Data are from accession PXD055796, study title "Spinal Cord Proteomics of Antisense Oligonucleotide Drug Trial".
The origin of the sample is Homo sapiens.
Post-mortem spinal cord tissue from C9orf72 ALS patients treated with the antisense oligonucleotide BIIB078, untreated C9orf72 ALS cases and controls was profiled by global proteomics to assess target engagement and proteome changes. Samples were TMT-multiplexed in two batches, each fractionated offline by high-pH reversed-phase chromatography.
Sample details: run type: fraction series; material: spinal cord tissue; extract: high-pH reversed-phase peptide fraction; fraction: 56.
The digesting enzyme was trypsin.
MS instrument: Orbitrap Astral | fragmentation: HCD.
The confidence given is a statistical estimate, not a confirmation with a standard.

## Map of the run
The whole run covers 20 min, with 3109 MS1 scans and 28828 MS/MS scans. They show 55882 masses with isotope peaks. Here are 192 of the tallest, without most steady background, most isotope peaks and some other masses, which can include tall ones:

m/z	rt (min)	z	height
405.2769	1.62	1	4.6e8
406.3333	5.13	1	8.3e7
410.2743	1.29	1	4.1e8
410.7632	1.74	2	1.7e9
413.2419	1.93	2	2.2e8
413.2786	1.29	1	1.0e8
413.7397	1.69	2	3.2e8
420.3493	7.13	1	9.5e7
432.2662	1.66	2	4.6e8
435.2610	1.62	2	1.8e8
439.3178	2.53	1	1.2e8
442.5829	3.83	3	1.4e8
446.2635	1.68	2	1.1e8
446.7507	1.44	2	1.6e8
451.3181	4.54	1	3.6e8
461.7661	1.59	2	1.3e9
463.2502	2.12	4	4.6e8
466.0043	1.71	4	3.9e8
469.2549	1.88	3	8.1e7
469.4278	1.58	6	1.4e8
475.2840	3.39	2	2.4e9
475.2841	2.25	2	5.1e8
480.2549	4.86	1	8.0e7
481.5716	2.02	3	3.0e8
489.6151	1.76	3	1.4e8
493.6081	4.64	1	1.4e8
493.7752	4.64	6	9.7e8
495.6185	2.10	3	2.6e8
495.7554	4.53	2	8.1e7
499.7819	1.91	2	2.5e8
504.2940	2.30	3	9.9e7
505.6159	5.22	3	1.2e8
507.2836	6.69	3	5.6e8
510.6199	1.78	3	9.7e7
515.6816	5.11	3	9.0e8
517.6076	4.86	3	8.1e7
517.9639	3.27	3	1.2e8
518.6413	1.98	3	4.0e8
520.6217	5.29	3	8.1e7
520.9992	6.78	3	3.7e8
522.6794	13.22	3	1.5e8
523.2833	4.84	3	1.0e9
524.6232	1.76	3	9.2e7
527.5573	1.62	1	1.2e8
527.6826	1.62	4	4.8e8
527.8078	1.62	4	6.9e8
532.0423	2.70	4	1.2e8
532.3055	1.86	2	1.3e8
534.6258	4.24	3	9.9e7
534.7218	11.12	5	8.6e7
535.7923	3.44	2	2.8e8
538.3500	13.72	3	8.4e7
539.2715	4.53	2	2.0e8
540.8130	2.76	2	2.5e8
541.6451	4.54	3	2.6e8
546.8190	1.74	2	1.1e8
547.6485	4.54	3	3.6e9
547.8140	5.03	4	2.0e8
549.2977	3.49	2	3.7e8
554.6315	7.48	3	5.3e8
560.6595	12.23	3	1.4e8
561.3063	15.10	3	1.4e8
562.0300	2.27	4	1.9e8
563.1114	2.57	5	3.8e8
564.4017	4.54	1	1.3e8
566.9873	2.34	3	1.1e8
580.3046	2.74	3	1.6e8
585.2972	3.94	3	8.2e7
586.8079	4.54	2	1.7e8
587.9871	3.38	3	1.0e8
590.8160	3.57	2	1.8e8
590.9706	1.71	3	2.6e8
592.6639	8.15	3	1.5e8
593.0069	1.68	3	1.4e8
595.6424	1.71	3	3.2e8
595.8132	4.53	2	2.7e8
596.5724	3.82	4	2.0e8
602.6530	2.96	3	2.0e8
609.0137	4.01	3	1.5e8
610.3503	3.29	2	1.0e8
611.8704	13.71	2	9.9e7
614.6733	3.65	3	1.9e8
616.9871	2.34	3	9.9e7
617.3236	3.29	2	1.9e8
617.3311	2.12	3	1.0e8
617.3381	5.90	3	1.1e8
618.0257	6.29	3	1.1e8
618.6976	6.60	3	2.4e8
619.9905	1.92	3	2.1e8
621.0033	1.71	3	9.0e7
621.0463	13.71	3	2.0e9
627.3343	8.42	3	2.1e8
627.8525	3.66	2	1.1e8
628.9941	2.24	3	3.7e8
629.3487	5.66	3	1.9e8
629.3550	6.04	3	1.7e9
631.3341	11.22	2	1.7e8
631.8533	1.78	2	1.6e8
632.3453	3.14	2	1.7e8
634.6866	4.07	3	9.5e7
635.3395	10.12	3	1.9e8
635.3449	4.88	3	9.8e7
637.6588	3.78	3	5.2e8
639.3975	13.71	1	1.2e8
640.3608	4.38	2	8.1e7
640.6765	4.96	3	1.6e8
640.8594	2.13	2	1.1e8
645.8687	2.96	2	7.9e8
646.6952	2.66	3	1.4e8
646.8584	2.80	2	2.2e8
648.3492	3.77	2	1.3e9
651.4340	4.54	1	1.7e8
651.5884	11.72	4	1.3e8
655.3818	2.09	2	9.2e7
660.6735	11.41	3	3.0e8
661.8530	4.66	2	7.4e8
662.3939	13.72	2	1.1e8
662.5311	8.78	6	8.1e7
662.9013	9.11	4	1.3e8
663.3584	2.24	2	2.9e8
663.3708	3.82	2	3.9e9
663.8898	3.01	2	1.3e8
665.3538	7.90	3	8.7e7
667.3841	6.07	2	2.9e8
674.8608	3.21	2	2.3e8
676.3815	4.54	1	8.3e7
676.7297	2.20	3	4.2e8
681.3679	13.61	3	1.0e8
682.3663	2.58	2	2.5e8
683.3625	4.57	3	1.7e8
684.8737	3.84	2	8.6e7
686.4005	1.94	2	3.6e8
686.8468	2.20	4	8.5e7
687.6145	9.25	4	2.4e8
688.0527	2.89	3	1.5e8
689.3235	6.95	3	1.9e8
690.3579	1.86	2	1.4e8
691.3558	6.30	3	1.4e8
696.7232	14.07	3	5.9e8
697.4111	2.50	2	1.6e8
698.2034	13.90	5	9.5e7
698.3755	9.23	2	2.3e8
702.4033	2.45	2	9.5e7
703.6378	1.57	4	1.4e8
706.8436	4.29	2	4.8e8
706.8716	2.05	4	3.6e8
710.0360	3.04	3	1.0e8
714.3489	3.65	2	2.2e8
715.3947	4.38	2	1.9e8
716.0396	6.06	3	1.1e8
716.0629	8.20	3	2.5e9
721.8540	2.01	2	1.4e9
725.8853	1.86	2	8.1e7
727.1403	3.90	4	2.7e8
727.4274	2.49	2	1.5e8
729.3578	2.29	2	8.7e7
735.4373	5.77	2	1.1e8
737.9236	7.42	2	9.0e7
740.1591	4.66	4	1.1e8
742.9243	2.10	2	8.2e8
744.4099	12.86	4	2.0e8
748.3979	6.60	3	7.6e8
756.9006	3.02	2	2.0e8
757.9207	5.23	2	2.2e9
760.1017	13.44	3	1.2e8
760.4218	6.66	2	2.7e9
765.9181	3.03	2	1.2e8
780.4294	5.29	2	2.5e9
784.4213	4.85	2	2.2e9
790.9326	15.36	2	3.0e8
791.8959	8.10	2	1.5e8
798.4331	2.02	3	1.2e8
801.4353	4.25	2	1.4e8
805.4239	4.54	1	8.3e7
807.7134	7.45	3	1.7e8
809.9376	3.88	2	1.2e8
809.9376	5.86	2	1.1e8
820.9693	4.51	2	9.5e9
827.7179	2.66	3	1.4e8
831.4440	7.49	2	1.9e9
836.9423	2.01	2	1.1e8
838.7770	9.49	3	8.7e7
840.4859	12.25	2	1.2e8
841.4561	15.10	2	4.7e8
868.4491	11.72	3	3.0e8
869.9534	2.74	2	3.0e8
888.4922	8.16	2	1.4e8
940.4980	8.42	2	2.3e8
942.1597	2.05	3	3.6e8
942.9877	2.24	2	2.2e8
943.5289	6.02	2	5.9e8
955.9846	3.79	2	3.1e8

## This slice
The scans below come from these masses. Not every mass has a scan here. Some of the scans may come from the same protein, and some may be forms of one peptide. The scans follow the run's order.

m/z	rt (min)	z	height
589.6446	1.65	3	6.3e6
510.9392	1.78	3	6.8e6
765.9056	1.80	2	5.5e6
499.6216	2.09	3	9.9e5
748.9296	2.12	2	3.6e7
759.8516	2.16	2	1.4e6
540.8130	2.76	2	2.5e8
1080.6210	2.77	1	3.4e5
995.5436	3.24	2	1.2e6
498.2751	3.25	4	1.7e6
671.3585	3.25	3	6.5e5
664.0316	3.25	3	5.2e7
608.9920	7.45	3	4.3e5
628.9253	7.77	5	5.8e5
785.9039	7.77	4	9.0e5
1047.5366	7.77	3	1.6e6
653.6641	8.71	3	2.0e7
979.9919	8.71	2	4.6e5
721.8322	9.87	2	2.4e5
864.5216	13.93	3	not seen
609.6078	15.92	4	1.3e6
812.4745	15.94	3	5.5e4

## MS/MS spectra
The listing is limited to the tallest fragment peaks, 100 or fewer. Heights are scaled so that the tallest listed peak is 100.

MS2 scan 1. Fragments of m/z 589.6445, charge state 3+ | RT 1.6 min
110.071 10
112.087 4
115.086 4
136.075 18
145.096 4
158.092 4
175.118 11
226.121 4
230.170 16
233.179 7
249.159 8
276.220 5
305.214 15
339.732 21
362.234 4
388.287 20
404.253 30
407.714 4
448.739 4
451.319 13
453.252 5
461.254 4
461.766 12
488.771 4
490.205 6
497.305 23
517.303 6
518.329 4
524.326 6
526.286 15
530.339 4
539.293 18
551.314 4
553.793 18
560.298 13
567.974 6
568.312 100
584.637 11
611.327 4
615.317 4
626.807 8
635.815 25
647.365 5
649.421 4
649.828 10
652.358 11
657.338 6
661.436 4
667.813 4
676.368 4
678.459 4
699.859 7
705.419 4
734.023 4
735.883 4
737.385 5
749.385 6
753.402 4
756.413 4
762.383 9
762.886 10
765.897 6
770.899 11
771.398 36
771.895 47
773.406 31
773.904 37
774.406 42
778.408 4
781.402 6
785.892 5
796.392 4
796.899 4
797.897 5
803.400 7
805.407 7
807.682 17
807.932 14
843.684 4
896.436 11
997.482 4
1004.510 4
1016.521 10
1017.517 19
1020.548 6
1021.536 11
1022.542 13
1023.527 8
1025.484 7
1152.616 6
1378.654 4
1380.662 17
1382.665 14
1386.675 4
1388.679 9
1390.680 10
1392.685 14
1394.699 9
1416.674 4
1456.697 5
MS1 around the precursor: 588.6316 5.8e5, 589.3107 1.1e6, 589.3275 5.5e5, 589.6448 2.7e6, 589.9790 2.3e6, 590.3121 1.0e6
Leading candidate: [TMTpro]-M[Oxidation]YTEDEARK[TMTpro] (0.90)
Source protein: Acylphosphatase-2 (ACYP2, P14621)
Assignments: 112.087: imm R-NH3, 136.075: imm Y, 305.214: whole tag, 339.732: y3++, 404.253: y4++, 451.319: y1+, 453.252: y5-NH3++, 461.766: y5++, 526.286: y6++, 551.314: b2-CH4SO+, 568.312: precursor-CH4SO+++, 615.317: b2+, 649.828: y8-NH3++, 652.358: b3-CH4SO+, 661.436: y3-NH3+, 678.459: y3+, 781.402: b4-CH4SO+, 896.436: b5-CH4SO+, 1152.616: y7+

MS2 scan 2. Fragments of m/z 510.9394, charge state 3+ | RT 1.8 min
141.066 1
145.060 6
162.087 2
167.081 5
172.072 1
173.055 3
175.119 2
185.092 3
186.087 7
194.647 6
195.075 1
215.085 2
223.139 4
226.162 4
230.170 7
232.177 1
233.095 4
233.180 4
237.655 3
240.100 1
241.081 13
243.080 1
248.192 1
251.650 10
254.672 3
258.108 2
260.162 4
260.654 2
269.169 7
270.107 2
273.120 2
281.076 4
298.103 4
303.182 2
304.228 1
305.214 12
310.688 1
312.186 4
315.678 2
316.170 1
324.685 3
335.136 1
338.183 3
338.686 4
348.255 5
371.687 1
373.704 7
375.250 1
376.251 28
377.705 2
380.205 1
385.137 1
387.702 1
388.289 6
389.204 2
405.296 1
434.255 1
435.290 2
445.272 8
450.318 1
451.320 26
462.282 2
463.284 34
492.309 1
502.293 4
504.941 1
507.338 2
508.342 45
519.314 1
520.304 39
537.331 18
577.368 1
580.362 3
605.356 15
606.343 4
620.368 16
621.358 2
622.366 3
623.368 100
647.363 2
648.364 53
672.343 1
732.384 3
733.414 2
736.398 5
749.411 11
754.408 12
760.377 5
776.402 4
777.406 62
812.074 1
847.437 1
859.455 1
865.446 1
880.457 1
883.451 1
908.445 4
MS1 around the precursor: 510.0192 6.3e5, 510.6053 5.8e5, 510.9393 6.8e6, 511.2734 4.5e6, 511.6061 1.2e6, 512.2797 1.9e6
Leading candidate: [TMTpro]-ASGQEMN[Deamidated]GK[TMTpro] (0.99)
Source protein: Tubulin polymerization-promoting protein family member 3 (TPPP3, Q9BW30)
Assignments: 145.060: SG internal, 173.055: N[Deamidated]G internal, 186.087: GQ internal, 226.162: y1++, 240.100: QE-H2O internal, 254.672: y2++, 258.108: QE internal, 273.120: SGQ internal, 305.214: whole tag, 312.186: y3++, 348.255: a1+, 376.251: b1+, 377.705: y4++, 435.290: a2+, 445.272: b2-H2O+, 451.320: y1+, 463.284: b2+, 492.309: a3+, 502.293: b3-H2O+, 504.941: precursor-H2O+++, 508.342: y2+, 520.304: b3+, 605.356: y3-H2O+, 606.343: y3-NH3+, 620.368: a4+, 623.368: y3+, 648.364: b4+, 736.398: y4-H2O+, 749.411: a5+, 754.408: y4+, 760.377: b5-NH3+, 777.406: b5+, 865.446: y5-H2O+, 880.457: a6+, 883.451: y5+, 908.445: b6+

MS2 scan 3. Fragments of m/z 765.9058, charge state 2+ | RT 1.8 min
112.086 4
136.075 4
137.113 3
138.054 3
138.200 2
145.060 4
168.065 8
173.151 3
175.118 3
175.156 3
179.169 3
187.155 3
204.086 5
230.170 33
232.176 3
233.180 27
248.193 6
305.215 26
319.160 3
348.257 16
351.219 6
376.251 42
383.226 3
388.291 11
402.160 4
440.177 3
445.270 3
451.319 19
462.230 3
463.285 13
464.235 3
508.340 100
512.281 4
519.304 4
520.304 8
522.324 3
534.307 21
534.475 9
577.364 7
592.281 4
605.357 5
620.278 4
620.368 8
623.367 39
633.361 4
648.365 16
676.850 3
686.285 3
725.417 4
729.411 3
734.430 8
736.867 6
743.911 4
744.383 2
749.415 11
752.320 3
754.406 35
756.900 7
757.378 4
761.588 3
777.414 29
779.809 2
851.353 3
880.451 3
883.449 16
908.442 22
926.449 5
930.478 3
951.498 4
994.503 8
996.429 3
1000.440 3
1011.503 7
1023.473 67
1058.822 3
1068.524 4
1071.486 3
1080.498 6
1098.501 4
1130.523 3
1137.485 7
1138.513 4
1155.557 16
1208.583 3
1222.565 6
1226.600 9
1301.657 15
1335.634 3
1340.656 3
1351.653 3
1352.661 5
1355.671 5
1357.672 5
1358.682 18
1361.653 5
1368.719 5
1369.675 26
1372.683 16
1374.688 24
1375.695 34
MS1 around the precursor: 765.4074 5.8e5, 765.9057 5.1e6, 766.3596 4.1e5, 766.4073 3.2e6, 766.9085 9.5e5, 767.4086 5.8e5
The same neutral mass as scan 2, at another charge and at about the same time. Recurring here: that scan's b4+, b5+, b6+, y1+, y2+, y3+, y4+ and y5+.
Leading candidate: [TMTpro]-ASGQEMN[Deamidated]GK[TMTpro] (0.99)
Source protein: Tubulin polymerization-promoting protein family member 3 (TPPP3, Q9BW30)
Assignments: 145.060: SG internal, 305.215: whole tag, 348.257: a1+, 376.251: b1+, 402.160: SGQE internal, 445.270: b2-H2O+, 451.319: y1+, 463.285: b2+, 508.340: y2+, 520.304: b3+, 605.357: y3-H2O+, 620.368: a4+, 623.367: y3+, 648.365: b4+, 749.415: a5+, 754.406: y4+, 756.900: precursor-H2O++, 777.414: b5+, 880.451: a6+, 883.449: y5+, 908.442: b6+, 1011.503: y6+, 1023.473: b7+, 1068.524: y7+, 1080.498: b8+, 1155.557: y8+

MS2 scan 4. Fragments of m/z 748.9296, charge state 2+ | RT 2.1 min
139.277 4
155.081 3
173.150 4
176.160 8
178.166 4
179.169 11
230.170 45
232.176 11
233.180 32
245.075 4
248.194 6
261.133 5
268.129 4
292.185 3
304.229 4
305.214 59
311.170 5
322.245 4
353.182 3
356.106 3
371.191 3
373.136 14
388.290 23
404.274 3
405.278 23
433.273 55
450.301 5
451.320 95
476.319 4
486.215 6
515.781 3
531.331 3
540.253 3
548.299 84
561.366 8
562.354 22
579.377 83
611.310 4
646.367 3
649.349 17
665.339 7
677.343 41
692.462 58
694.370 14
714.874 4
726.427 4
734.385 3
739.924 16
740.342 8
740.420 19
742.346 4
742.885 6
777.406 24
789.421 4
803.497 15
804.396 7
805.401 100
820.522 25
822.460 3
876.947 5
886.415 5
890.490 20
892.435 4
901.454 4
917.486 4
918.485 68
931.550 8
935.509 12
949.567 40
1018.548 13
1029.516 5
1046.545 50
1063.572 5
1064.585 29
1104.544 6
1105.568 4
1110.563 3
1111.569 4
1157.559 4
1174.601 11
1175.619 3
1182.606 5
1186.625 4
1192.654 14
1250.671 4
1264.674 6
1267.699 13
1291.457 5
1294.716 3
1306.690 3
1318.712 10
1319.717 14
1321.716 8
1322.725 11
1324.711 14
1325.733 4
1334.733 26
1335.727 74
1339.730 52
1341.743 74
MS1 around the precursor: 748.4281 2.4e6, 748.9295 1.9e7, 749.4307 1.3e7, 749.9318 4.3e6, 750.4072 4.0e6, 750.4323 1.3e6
Leading candidate: [TMTpro]-QDEQLQK[TMTpro] (0.99)
Source protein: Clathrin light chain A (CLTA, P09496)
Assignments: 245.075: DE internal, 305.214: whole tag, 353.182: EQL-H2O internal, 371.191: EQL internal, 373.136: DEQ internal, 405.278: a1+, 433.273: b1+, 451.320: y1+, 548.299: b2+, 561.366: y2-H2O+, 562.354: y2-NH3+, 579.377: y2+, 649.349: a3+, 677.343: b3+, 692.462: y3+, 739.924: precursor-H2O++, 740.420: precursor-NH3++, 777.406: a4+, 803.497: y4-NH3+, 805.401: b4+, 820.522: y4+, 890.490: a5+, 901.454: b5-NH3+, 918.485: b5+, 931.550: y5-H2O+, 949.567: y5+, 1018.548: a6+, 1029.516: b6-NH3+, 1046.545: b6+, 1064.585: y6+

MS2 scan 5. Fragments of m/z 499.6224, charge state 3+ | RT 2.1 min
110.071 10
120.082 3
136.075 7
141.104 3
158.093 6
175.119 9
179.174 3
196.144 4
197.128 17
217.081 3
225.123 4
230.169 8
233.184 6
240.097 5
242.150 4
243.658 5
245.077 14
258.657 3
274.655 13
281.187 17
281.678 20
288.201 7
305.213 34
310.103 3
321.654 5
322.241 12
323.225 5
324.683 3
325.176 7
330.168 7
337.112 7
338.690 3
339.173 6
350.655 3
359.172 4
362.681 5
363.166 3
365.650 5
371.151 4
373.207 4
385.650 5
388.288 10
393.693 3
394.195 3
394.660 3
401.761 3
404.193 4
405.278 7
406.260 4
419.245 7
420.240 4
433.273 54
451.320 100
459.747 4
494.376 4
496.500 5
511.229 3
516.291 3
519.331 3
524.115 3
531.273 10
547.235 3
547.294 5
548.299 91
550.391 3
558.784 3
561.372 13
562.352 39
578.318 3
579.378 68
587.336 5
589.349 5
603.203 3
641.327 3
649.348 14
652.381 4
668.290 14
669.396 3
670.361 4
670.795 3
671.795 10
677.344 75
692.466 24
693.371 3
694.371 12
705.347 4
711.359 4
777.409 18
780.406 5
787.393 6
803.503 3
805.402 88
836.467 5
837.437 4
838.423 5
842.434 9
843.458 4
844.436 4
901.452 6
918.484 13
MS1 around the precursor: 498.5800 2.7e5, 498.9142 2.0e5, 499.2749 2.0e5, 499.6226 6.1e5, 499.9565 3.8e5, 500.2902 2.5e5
The same neutral mass as scan 4, in a different charge state and at about the same time. The peaks in common include that scan's b1+, b2+, b3+, b4+, b5+, y1+, y2+ and y3+.
Leading candidate: [TMTpro]-QDEQLQK[TMTpro] (0.99)
Source protein: Clathrin light chain A (CLTA, P09496)
Assignments: 217.081: DE-CO internal, 242.150: QL internal, 245.077: DE internal, 281.678: y2-NH3++, 305.213: whole tag, 405.278: a1+, 433.273: b1+, 451.320: y1+, 531.273: b2-NH3+, 548.299: b2+, 561.372: y2-H2O+, 562.352: y2-NH3+, 579.378: y2+, 649.348: a3+, 677.344: b3+, 692.466: y3+, 777.409: a4+, 787.393: b4-H2O+, 805.402: b4+, 901.452: b5-NH3+, 918.484: b5+

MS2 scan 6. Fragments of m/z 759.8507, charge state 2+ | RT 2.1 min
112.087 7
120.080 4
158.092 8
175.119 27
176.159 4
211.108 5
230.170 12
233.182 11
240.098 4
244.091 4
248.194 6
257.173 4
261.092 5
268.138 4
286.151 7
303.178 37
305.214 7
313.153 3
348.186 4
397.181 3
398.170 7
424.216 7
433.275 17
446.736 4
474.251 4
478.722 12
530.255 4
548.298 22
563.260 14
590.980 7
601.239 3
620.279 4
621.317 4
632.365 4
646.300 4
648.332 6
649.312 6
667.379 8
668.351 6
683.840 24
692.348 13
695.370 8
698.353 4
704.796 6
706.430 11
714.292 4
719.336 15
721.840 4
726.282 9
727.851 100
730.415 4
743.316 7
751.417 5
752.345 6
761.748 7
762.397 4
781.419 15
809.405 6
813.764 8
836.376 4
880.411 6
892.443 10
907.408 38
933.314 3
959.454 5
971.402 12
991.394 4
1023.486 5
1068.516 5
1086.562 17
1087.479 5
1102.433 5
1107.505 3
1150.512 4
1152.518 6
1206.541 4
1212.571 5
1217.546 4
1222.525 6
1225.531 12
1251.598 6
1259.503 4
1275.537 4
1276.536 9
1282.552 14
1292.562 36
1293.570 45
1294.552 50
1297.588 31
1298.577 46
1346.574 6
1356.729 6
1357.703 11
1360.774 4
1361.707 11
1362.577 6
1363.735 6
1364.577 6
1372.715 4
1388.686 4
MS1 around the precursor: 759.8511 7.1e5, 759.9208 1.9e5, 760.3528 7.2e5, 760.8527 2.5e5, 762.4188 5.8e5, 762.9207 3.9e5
Leading candidate: [TMTpro]-QDFNM[Oxidation]MEQR (0.99)
Source protein: Gamma-adducin (ADD3, Q9UEY8)
Assignments: 112.087: imm R-NH3, 120.080: imm F, 158.092: y1-NH3+, 175.119: y1+, 286.151: y2-NH3+, 303.178: y2+, 305.214: whole tag, 433.275: b1+, 548.298: b2+, 563.260: y4+, 646.300: y5-CH4SO+, 667.379: a3+, 695.370: b3+, 727.851: precursor-CH4SO++, 781.419: a4+, 809.405: b4+, 892.443: b5-CH4SO+, 907.408: y7-CH4SO+, 971.402: y7+, 1023.486: b6-CH4SO+, 1087.479: b6+

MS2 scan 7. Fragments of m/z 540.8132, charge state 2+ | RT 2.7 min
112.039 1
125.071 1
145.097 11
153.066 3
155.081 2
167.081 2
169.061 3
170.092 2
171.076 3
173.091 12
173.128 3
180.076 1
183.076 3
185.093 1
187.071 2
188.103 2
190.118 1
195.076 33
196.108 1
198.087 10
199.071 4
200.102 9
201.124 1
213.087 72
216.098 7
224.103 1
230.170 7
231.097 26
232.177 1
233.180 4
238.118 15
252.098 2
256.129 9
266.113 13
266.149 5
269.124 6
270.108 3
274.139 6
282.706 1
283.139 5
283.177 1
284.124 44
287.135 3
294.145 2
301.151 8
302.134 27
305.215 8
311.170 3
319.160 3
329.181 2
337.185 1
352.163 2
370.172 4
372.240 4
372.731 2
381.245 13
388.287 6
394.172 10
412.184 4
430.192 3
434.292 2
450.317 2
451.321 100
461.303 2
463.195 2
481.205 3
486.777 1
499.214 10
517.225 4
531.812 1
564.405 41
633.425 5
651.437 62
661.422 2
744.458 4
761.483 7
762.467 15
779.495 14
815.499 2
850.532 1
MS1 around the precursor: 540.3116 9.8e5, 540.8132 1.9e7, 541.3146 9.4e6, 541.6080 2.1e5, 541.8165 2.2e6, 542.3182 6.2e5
Leading candidate: [Acetyl]-STAQSLK[TMTpro] (0.99)
Source protein: Acylphosphatase-2 (ACYP2, P14621)
Assignments: 145.097: TA-CO internal, 155.081: TA-H2O internal, 173.091: TA internal, 173.128: SL-CO internal, 188.103: QS-CO internal, 198.087: QS-H2O internal, 200.102: AQ internal, 201.124: SL internal, 213.087: b2-H2O+, 216.098: QS internal, 231.097: b2+, 269.124: AQS-H2O internal, 274.139: a3+, 283.139: TAQ-H2O internal, 284.124: b3-H2O+, 287.135: AQS internal, 301.151: TAQ internal, 302.134: b3+, 305.215: whole tag, 311.170: QSL-H2O internal, 329.181: QSL internal, 381.245: y4-H2O++, 412.184: b4-H2O+, 430.192: b4+, 434.292: y1-NH3+, 451.321: y1+, 499.214: b5-H2O+, 517.225: b5+, 531.812: precursor-H2O++, 564.405: y2+, 633.425: y3-H2O+, 651.437: y3+, 761.483: y4-H2O+, 762.467: y4-NH3+, 779.495: y4+, 850.532: y5+

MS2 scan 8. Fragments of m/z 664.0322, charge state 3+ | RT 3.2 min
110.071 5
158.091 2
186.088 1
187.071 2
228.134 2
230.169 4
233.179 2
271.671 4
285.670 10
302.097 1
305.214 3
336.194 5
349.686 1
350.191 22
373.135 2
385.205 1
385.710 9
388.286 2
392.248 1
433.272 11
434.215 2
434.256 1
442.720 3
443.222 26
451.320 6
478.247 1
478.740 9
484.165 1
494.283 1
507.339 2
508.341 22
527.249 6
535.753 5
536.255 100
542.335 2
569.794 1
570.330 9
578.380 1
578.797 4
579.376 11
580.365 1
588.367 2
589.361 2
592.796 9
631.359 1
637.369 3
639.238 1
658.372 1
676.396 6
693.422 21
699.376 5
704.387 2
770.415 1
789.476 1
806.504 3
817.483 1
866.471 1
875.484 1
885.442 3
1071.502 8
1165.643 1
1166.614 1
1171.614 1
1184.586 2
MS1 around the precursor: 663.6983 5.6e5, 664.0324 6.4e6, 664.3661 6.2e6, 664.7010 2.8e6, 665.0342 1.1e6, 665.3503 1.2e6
Leading candidate: [TMTpro]-QHEADADLINAGK[TMTpro] (0.99)
Source protein: Succinyl-CoA:3-ketoacid coenzyme A transferase 1, mitochondrial (OXCT1, P55809)
Assignments: 110.071: imm H, 158.091: NA-CO internal, 186.088: NA internal, 187.071: AD internal, 228.134: IN internal, 285.670: b2++, 302.097: DAD internal, 305.214: whole tag, 350.191: b3++, 373.135: ADAD internal, 385.710: b4++, 433.272: b1+, 434.215: b5-H2O++, 443.222: b5++, 451.320: y1+, 478.740: b6++, 508.341: y2+, 527.249: b7-H2O++, 536.255: b7++, 542.335: a2+, 570.330: b2+, 579.376: y3+, 592.796: b8++, 676.396: y4-NH3+, 693.422: y4+, 699.376: b3+, 770.415: b4+, 789.476: y5-NH3+, 806.504: y5+, 885.442: b5+, 1071.502: b7+, 1184.586: b8+

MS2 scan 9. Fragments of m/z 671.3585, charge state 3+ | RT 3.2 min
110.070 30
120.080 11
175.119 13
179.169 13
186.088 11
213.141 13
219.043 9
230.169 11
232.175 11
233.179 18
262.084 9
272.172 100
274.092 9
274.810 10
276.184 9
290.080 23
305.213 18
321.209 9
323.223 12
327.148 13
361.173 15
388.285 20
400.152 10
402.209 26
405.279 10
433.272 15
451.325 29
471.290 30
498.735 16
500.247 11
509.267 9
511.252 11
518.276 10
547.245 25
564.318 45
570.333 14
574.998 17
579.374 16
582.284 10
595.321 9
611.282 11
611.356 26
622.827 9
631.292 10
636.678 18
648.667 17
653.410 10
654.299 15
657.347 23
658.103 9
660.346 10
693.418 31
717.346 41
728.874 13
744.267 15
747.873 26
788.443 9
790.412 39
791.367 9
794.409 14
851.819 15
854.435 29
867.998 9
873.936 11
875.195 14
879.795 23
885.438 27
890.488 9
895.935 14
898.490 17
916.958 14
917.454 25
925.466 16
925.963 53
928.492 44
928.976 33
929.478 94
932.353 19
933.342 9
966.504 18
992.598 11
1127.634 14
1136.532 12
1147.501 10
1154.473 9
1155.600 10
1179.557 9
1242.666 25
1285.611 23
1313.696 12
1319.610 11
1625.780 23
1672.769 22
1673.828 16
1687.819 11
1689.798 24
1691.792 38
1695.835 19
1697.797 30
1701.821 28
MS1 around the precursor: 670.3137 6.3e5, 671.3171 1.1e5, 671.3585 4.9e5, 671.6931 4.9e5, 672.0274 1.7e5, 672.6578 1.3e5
Relative to scan 8, the neutral mass is about 21.98 Da heavier. The peaks in common include that scan's b1+, b2+, b5+, y1+, y3+ and y4+. Shifted by that mass, divided by the ion's charge: scan 8's b7++ to 547.245.
Leading candidate: [TMTpro]-QHEADADLINAGK[TMTpro], carrying a sodium ion in place of a proton (+21.982 Da) at an undetermined site (0.90)
Source protein: Succinyl-CoA:3-ketoacid coenzyme A transferase 1, mitochondrial (OXCT1, P55809)
Assignments: 110.070: imm H, 305.213: whole tag, 405.279: a1+, 433.272: b1+, 451.325: y1+, 547.245: b7++, 564.318: y8++, 570.333: b2+, 579.374: y3+, 657.347: y10++, 693.418: y4+, 717.346: b10++, 790.412: y12++, 885.438: b5+, 1127.634: y8+, 1242.666: y9+, 1313.696: y10+

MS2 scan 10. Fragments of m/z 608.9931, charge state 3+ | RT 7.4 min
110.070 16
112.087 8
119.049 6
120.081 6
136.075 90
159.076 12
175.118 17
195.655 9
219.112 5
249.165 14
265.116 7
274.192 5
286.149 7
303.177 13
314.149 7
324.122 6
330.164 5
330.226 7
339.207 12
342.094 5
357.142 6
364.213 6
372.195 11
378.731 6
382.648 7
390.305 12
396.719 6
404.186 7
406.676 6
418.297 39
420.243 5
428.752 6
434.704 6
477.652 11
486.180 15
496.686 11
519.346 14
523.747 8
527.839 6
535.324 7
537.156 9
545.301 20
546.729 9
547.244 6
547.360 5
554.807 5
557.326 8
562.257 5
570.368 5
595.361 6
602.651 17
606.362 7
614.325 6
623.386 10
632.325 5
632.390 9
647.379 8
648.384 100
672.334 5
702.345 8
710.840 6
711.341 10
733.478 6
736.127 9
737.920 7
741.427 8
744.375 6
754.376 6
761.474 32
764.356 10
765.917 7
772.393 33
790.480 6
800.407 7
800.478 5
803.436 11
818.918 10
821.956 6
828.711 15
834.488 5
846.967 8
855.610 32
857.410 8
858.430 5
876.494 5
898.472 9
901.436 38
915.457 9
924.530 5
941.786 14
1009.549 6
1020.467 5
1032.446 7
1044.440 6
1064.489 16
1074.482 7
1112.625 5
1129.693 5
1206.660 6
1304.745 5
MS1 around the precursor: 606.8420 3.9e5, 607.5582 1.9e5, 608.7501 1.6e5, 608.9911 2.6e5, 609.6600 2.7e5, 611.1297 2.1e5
Leading candidate: [TMTpro]-ITEIYEGT[Dehydrated]SEIQR (0.45) / [TMTpro]-ITEIYEGTS[Dehydrated]EIQR (0.40) / anything else (0.15)
These differ only in where the modification sits.
Source protein: Short-chain specific acyl-CoA dehydrogenase, mitochondrial (ACADS, P16219)
Assignments (top candidate): 112.087: imm R-NH3, 136.075: imm Y, 175.118: y1+, 286.149: y2-NH3+, 303.177: y2+, 330.164: SEI internal, 357.142: EGT[Dehydrated]S internal, 390.305: a1+, 418.297: b1+, 519.346: b2+, 523.747: y9-H2O++, 545.301: y4+, 614.325: y5-H2O+, 632.325: y5+, 648.384: b3+, 733.478: a4+, 754.376: y7-H2O+, 761.474: b4+, 772.393: y7+, 901.436: y8+, 924.530: b5+, 1064.489: y9+

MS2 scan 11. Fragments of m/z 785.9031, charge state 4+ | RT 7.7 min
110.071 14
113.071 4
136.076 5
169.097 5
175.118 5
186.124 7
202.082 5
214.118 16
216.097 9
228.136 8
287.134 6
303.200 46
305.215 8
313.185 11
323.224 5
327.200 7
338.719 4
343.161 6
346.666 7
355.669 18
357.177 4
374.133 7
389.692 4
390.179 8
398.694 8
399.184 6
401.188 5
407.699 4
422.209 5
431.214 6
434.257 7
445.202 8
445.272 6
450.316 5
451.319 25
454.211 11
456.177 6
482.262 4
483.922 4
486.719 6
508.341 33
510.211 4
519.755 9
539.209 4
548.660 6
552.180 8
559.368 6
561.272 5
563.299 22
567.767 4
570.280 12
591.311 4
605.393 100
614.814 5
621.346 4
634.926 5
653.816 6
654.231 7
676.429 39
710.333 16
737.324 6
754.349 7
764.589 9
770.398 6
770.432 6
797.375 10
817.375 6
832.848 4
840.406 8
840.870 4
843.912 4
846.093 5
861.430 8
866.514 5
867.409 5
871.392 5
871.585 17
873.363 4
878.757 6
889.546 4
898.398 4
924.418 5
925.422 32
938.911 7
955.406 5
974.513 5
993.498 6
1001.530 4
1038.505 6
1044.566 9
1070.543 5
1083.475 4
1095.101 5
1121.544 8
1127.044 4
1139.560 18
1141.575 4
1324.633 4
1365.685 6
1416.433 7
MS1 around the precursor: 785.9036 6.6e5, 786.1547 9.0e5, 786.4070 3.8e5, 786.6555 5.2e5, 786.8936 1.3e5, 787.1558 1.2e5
Leading candidate: [TMTpro]-EEM[Oxidation]SQLTGQNSGDVNVEINVAPGK[TMTpro] (0.99)
Source protein: Keratin, type I cytoskeletal 9 (KRT9, P35527) (or a close relative), a common contaminant
Assignments: 169.097: AP internal, 186.124: VN-CO internal, 202.082: NS internal, 214.118: VN internal, 216.097: SQ internal, 287.134: TGQ internal, 303.200: y3++, 305.215: whole tag, 313.185: VNV internal, 327.200: INV internal, 338.719: y4++, 343.161: NVE internal, 357.177: EIN internal, 374.133: NSGD internal, 434.257: b1+, 445.272: y6++, 451.319: y1+, 508.341: y2+, 563.299: b2+, 605.393: y3+, 676.429: y4+, 710.333: b3+, 861.430: b5-CH4SO+, 889.546: y6+, 925.422: b5+, 974.513: b6-CH4SO+, 1001.530: y17++, 1038.505: b6+, 1121.544: b7-H2O+, 1139.560: b7+, 1324.633: b9+

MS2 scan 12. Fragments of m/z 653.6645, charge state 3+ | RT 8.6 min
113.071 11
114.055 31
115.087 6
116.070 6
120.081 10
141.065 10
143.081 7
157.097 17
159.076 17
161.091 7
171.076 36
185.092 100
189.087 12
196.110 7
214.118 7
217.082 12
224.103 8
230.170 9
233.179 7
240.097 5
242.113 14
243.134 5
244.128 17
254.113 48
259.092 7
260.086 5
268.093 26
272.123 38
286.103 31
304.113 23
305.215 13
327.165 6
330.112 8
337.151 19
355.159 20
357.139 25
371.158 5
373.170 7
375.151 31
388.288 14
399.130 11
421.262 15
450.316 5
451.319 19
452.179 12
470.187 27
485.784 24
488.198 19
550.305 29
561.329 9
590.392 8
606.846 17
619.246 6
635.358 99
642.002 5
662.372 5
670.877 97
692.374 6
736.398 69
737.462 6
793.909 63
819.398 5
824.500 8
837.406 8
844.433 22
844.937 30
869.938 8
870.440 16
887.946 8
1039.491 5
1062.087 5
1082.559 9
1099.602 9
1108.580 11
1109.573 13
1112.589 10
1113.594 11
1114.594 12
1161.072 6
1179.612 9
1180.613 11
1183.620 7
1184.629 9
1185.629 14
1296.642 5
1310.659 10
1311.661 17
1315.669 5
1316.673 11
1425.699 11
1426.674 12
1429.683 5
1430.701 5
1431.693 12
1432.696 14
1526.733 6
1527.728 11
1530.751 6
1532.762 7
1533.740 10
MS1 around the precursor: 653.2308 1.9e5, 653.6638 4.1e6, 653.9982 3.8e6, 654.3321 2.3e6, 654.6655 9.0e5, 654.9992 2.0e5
Leading candidate: [Acetyl]-AASTDMAGLEESFRK[TMTpro] (0.99)
Source protein: Tubulin polymerization-promoting protein family member 3 (TPPP3, Q9BW30)
Assignments: 114.055: b1+, 120.081: imm F, 141.065: AS-H2O internal, 157.097: a2+, 159.076: AS internal, 161.091: ST-CO internal, 171.076: ST-H2O internal, 185.092: b2+, 189.087: ST internal, 217.082: TD internal, 243.134: LE internal, 244.128: a3+, 254.113: b3-H2O+, 259.092: EE internal, 272.123: b3+, 286.103: STD-H2O internal, 304.113: STD internal, 305.215: whole tag, 355.159: b4-H2O+, 373.170: b4+, 375.151: ASTD internal, 421.262: y4++, 451.319: y1+, 470.187: b5-H2O+, 485.784: y5++, 488.198: b5+, 550.305: y6++, 590.392: y2-NH3+, 606.846: y7++, 635.358: y8++, 670.877: y9++, 736.398: y10++, 737.462: y3-NH3+, 793.909: y11++, 824.500: y4-NH3+, 844.433: y12++, 844.937: y12++ 13C, 887.946: y13++, 1099.602: y6+

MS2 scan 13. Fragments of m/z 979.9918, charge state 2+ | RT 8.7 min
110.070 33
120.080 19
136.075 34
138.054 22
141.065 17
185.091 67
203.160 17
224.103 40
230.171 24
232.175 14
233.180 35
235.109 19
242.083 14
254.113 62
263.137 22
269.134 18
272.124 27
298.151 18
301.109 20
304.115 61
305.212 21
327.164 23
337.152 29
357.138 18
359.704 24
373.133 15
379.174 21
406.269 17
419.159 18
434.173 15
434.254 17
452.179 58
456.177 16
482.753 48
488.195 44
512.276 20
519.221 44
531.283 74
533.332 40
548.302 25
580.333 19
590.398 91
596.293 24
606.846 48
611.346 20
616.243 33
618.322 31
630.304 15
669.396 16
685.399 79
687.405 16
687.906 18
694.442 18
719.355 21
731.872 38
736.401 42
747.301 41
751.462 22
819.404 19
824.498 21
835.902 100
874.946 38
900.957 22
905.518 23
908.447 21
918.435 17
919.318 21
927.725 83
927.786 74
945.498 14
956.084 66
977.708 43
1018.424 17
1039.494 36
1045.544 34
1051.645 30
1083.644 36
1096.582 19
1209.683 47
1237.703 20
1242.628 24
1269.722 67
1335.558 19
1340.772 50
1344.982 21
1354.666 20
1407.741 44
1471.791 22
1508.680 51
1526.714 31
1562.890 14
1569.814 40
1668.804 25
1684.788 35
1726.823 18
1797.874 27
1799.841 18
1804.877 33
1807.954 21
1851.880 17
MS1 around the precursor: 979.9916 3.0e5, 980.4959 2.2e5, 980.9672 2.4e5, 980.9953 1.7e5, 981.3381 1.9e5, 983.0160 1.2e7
The same neutral mass as scan 12, at another charge and at about the same time. Recurring here: scan 12's b2+, b3+, b5+, y7++ and y10++.
Leading candidate: [Acetyl]-AASTDMAGLEESFRK[TMTpro] (0.99)
Source protein: Tubulin polymerization-promoting protein family member 3 (TPPP3, Q9BW30)
Assignments: 120.080: imm F, 185.091: b2+, 254.113: b3-H2O+, 272.124: b3+, 304.115: STD internal, 419.159: TDMA internal, 488.195: b5+, 590.398: y2-NH3+, 606.846: y7++, 736.401: y10++, 747.301: b8+, 824.498: y4-NH3+, 1269.722: y8+, 1340.772: y9+, 1471.791: y10+, 1508.680: b14+, 1569.814: y11-NH3+

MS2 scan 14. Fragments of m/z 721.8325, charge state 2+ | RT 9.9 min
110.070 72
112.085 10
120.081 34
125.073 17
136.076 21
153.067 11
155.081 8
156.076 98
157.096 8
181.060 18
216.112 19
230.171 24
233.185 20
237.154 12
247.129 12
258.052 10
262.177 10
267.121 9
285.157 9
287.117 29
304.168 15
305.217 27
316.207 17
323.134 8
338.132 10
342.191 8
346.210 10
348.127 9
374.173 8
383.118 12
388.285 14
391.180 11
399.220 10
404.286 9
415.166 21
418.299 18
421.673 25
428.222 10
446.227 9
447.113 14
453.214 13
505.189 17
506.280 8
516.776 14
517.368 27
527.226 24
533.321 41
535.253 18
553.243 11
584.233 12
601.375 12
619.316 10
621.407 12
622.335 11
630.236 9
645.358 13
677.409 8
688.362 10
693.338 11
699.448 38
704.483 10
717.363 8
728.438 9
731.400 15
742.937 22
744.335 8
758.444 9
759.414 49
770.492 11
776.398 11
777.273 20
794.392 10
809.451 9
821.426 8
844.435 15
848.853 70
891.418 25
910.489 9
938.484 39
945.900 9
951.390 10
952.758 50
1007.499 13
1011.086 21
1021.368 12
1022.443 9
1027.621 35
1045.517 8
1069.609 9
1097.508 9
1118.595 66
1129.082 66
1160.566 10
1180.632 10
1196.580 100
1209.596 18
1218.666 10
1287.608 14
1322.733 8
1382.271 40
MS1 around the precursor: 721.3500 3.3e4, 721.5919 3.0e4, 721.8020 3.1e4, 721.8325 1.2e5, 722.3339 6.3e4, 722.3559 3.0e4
Leading candidate: [TMTpro]-IDEFESMMH (0.98)
Source protein: Ermin (ERMN, Q8TAM6)
Assignments: 110.070: imm H, 120.081: imm F, 156.076: y1+, 287.117: y2+, 305.217: whole tag, 418.299: b1+, 505.189: y4+, 533.321: b2+, 809.451: b4+, 910.489: a5+, 938.484: b5+, 1007.499: b6-H2O+, 1287.608: b8+

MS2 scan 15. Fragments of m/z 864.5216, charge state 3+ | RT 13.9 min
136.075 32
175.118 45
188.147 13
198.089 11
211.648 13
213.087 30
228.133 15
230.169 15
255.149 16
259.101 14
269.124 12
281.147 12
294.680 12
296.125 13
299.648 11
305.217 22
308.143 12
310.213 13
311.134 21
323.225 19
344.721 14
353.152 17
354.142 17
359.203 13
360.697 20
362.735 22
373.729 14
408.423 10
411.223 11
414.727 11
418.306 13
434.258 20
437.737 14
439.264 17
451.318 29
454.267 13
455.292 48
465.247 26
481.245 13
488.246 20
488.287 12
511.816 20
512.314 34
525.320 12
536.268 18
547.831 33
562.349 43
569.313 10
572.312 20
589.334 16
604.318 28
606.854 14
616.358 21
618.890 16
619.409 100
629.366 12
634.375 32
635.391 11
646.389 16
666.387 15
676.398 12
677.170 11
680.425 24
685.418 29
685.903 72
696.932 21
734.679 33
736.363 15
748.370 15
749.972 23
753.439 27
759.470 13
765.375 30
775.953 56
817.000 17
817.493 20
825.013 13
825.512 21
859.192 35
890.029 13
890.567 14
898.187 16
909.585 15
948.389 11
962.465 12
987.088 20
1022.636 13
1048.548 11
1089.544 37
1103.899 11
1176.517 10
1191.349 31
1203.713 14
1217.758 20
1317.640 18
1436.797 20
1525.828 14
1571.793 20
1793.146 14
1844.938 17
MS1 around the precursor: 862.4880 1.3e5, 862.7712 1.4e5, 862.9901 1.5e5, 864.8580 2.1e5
Leading candidate: [TMTpro]-HGLLLANAYIYVVQLPAK[TMTpro] (0.90)
Source protein: Neural cell adhesion molecule L1 (L1CAM, P32004)
Assignments: 136.075: imm Y, 310.213: y3++, 451.318: y1+, 455.292: b6++, 512.314: b7++, 547.831: b8++, 619.409: y3+, 629.366: b9++, 685.903: b10++, 909.585: b6+, 987.088: b15++

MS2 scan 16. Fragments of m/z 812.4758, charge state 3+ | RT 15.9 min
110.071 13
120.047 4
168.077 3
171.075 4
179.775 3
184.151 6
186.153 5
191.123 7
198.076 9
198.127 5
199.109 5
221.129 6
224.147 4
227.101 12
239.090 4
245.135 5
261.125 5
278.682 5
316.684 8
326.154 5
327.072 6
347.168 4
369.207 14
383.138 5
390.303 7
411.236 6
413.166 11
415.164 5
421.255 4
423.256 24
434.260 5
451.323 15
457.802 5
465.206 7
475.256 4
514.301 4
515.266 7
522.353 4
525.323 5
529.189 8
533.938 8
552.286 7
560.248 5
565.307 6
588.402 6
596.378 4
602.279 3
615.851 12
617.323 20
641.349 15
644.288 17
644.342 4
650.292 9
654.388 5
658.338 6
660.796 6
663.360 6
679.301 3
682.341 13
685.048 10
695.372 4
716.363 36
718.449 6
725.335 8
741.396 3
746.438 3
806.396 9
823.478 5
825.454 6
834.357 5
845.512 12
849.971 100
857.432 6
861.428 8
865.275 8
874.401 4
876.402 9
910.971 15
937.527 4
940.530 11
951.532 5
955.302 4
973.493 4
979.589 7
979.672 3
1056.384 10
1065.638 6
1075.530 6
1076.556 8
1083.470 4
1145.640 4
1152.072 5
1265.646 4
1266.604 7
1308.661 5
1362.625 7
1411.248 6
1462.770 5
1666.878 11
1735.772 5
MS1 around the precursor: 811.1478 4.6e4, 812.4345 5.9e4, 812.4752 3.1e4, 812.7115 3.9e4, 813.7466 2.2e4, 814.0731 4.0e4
Leading candidate: [TMTpro]-EAIGAVIHYLLQVGSEK[TMTpro] (0.90)
Source protein: Neurochondrin (NCDN, Q9UBB6)
Assignments: 110.071: imm H, 434.260: b1+, 451.323: y1+, 718.449: a5+, 746.438: b5+, 823.478: y5+, 845.512: b6+, 951.532: y6+

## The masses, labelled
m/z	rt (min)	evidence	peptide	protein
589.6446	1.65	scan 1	[TMTpro]-M[Oxidation]YTEDEARK[TMTpro]	ACYP2
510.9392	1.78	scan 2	[TMTpro]-ASGQEMN[Deamidated]GK[TMTpro]	TPPP3
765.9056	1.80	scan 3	[TMTpro]-ASGQEMN[Deamidated]GK[TMTpro]	TPPP3
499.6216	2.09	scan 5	[TMTpro]-QDEQLQK[TMTpro]	CLTA
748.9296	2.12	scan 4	[TMTpro]-QDEQLQK[TMTpro]	CLTA
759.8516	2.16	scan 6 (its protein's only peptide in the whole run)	[TMTpro]-QDFNM[Oxidation]MEQR	ADD3 (rests on one peptide)
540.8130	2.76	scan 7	[Acetyl]-STAQSLK[TMTpro]	ACYP2
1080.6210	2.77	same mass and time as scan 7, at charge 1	[Acetyl]-STAQSLK[TMTpro]	ACYP2
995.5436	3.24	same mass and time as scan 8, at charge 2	[TMTpro]-QHEADADLINAGK[TMTpro]	OXCT1
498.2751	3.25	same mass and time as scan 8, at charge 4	[TMTpro]-QHEADADLINAGK[TMTpro]	OXCT1
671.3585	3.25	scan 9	[TMTpro]-QHEADADLINAGK[TMTpro] with a sodium ion in place of a proton (+21.982 Da) (unlocalised)	OXCT1
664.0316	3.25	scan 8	[TMTpro]-QHEADADLINAGK[TMTpro]	OXCT1
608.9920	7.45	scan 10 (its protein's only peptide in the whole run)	[TMTpro]-ITEIYEGT[Dehydrated]SEIQR (site uncertain)	ACADS (rests on one peptide)
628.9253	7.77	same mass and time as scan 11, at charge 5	[TMTpro]-EEM[Oxidation]SQLTGQNSGDVNVEINVAPGK[TMTpro]	KRT9 (or a close relative), a contaminant
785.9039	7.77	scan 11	[TMTpro]-EEM[Oxidation]SQLTGQNSGDVNVEINVAPGK[TMTpro]	KRT9 (or a close relative), a contaminant
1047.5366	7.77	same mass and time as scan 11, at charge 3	[TMTpro]-EEM[Oxidation]SQLTGQNSGDVNVEINVAPGK[TMTpro]	KRT9 (or a close relative), a contaminant
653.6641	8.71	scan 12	[Acetyl]-AASTDMAGLEESFRK[TMTpro]	TPPP3
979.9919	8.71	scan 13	[Acetyl]-AASTDMAGLEESFRK[TMTpro]	TPPP3
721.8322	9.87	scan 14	[TMTpro]-IDEFESMMH	ERMN
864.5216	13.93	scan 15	[TMTpro]-HGLLLANAYIYVVQLPAK[TMTpro]	L1CAM
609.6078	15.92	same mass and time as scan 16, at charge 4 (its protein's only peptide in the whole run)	[TMTpro]-EAIGAVIHYLLQVGSEK[TMTpro]	NCDN (rests on one peptide)
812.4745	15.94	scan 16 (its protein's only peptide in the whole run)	[TMTpro]-EAIGAVIHYLLQVGSEK[TMTpro]	NCDN (rests on one peptide)

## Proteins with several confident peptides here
- Scans 1 and 7: 2 peptides of Acylphosphatase-2 (ACYP2, P14621). These scans cover residues 2-8 and 25-33 of its 99 residues.
- Scans 2, 3, 12 and 13: 2 peptides of Tubulin polymerization-promoting protein family member 3 (TPPP3, Q9BW30). These scans cover residues 2-16 and 25-33 of its 176 residues.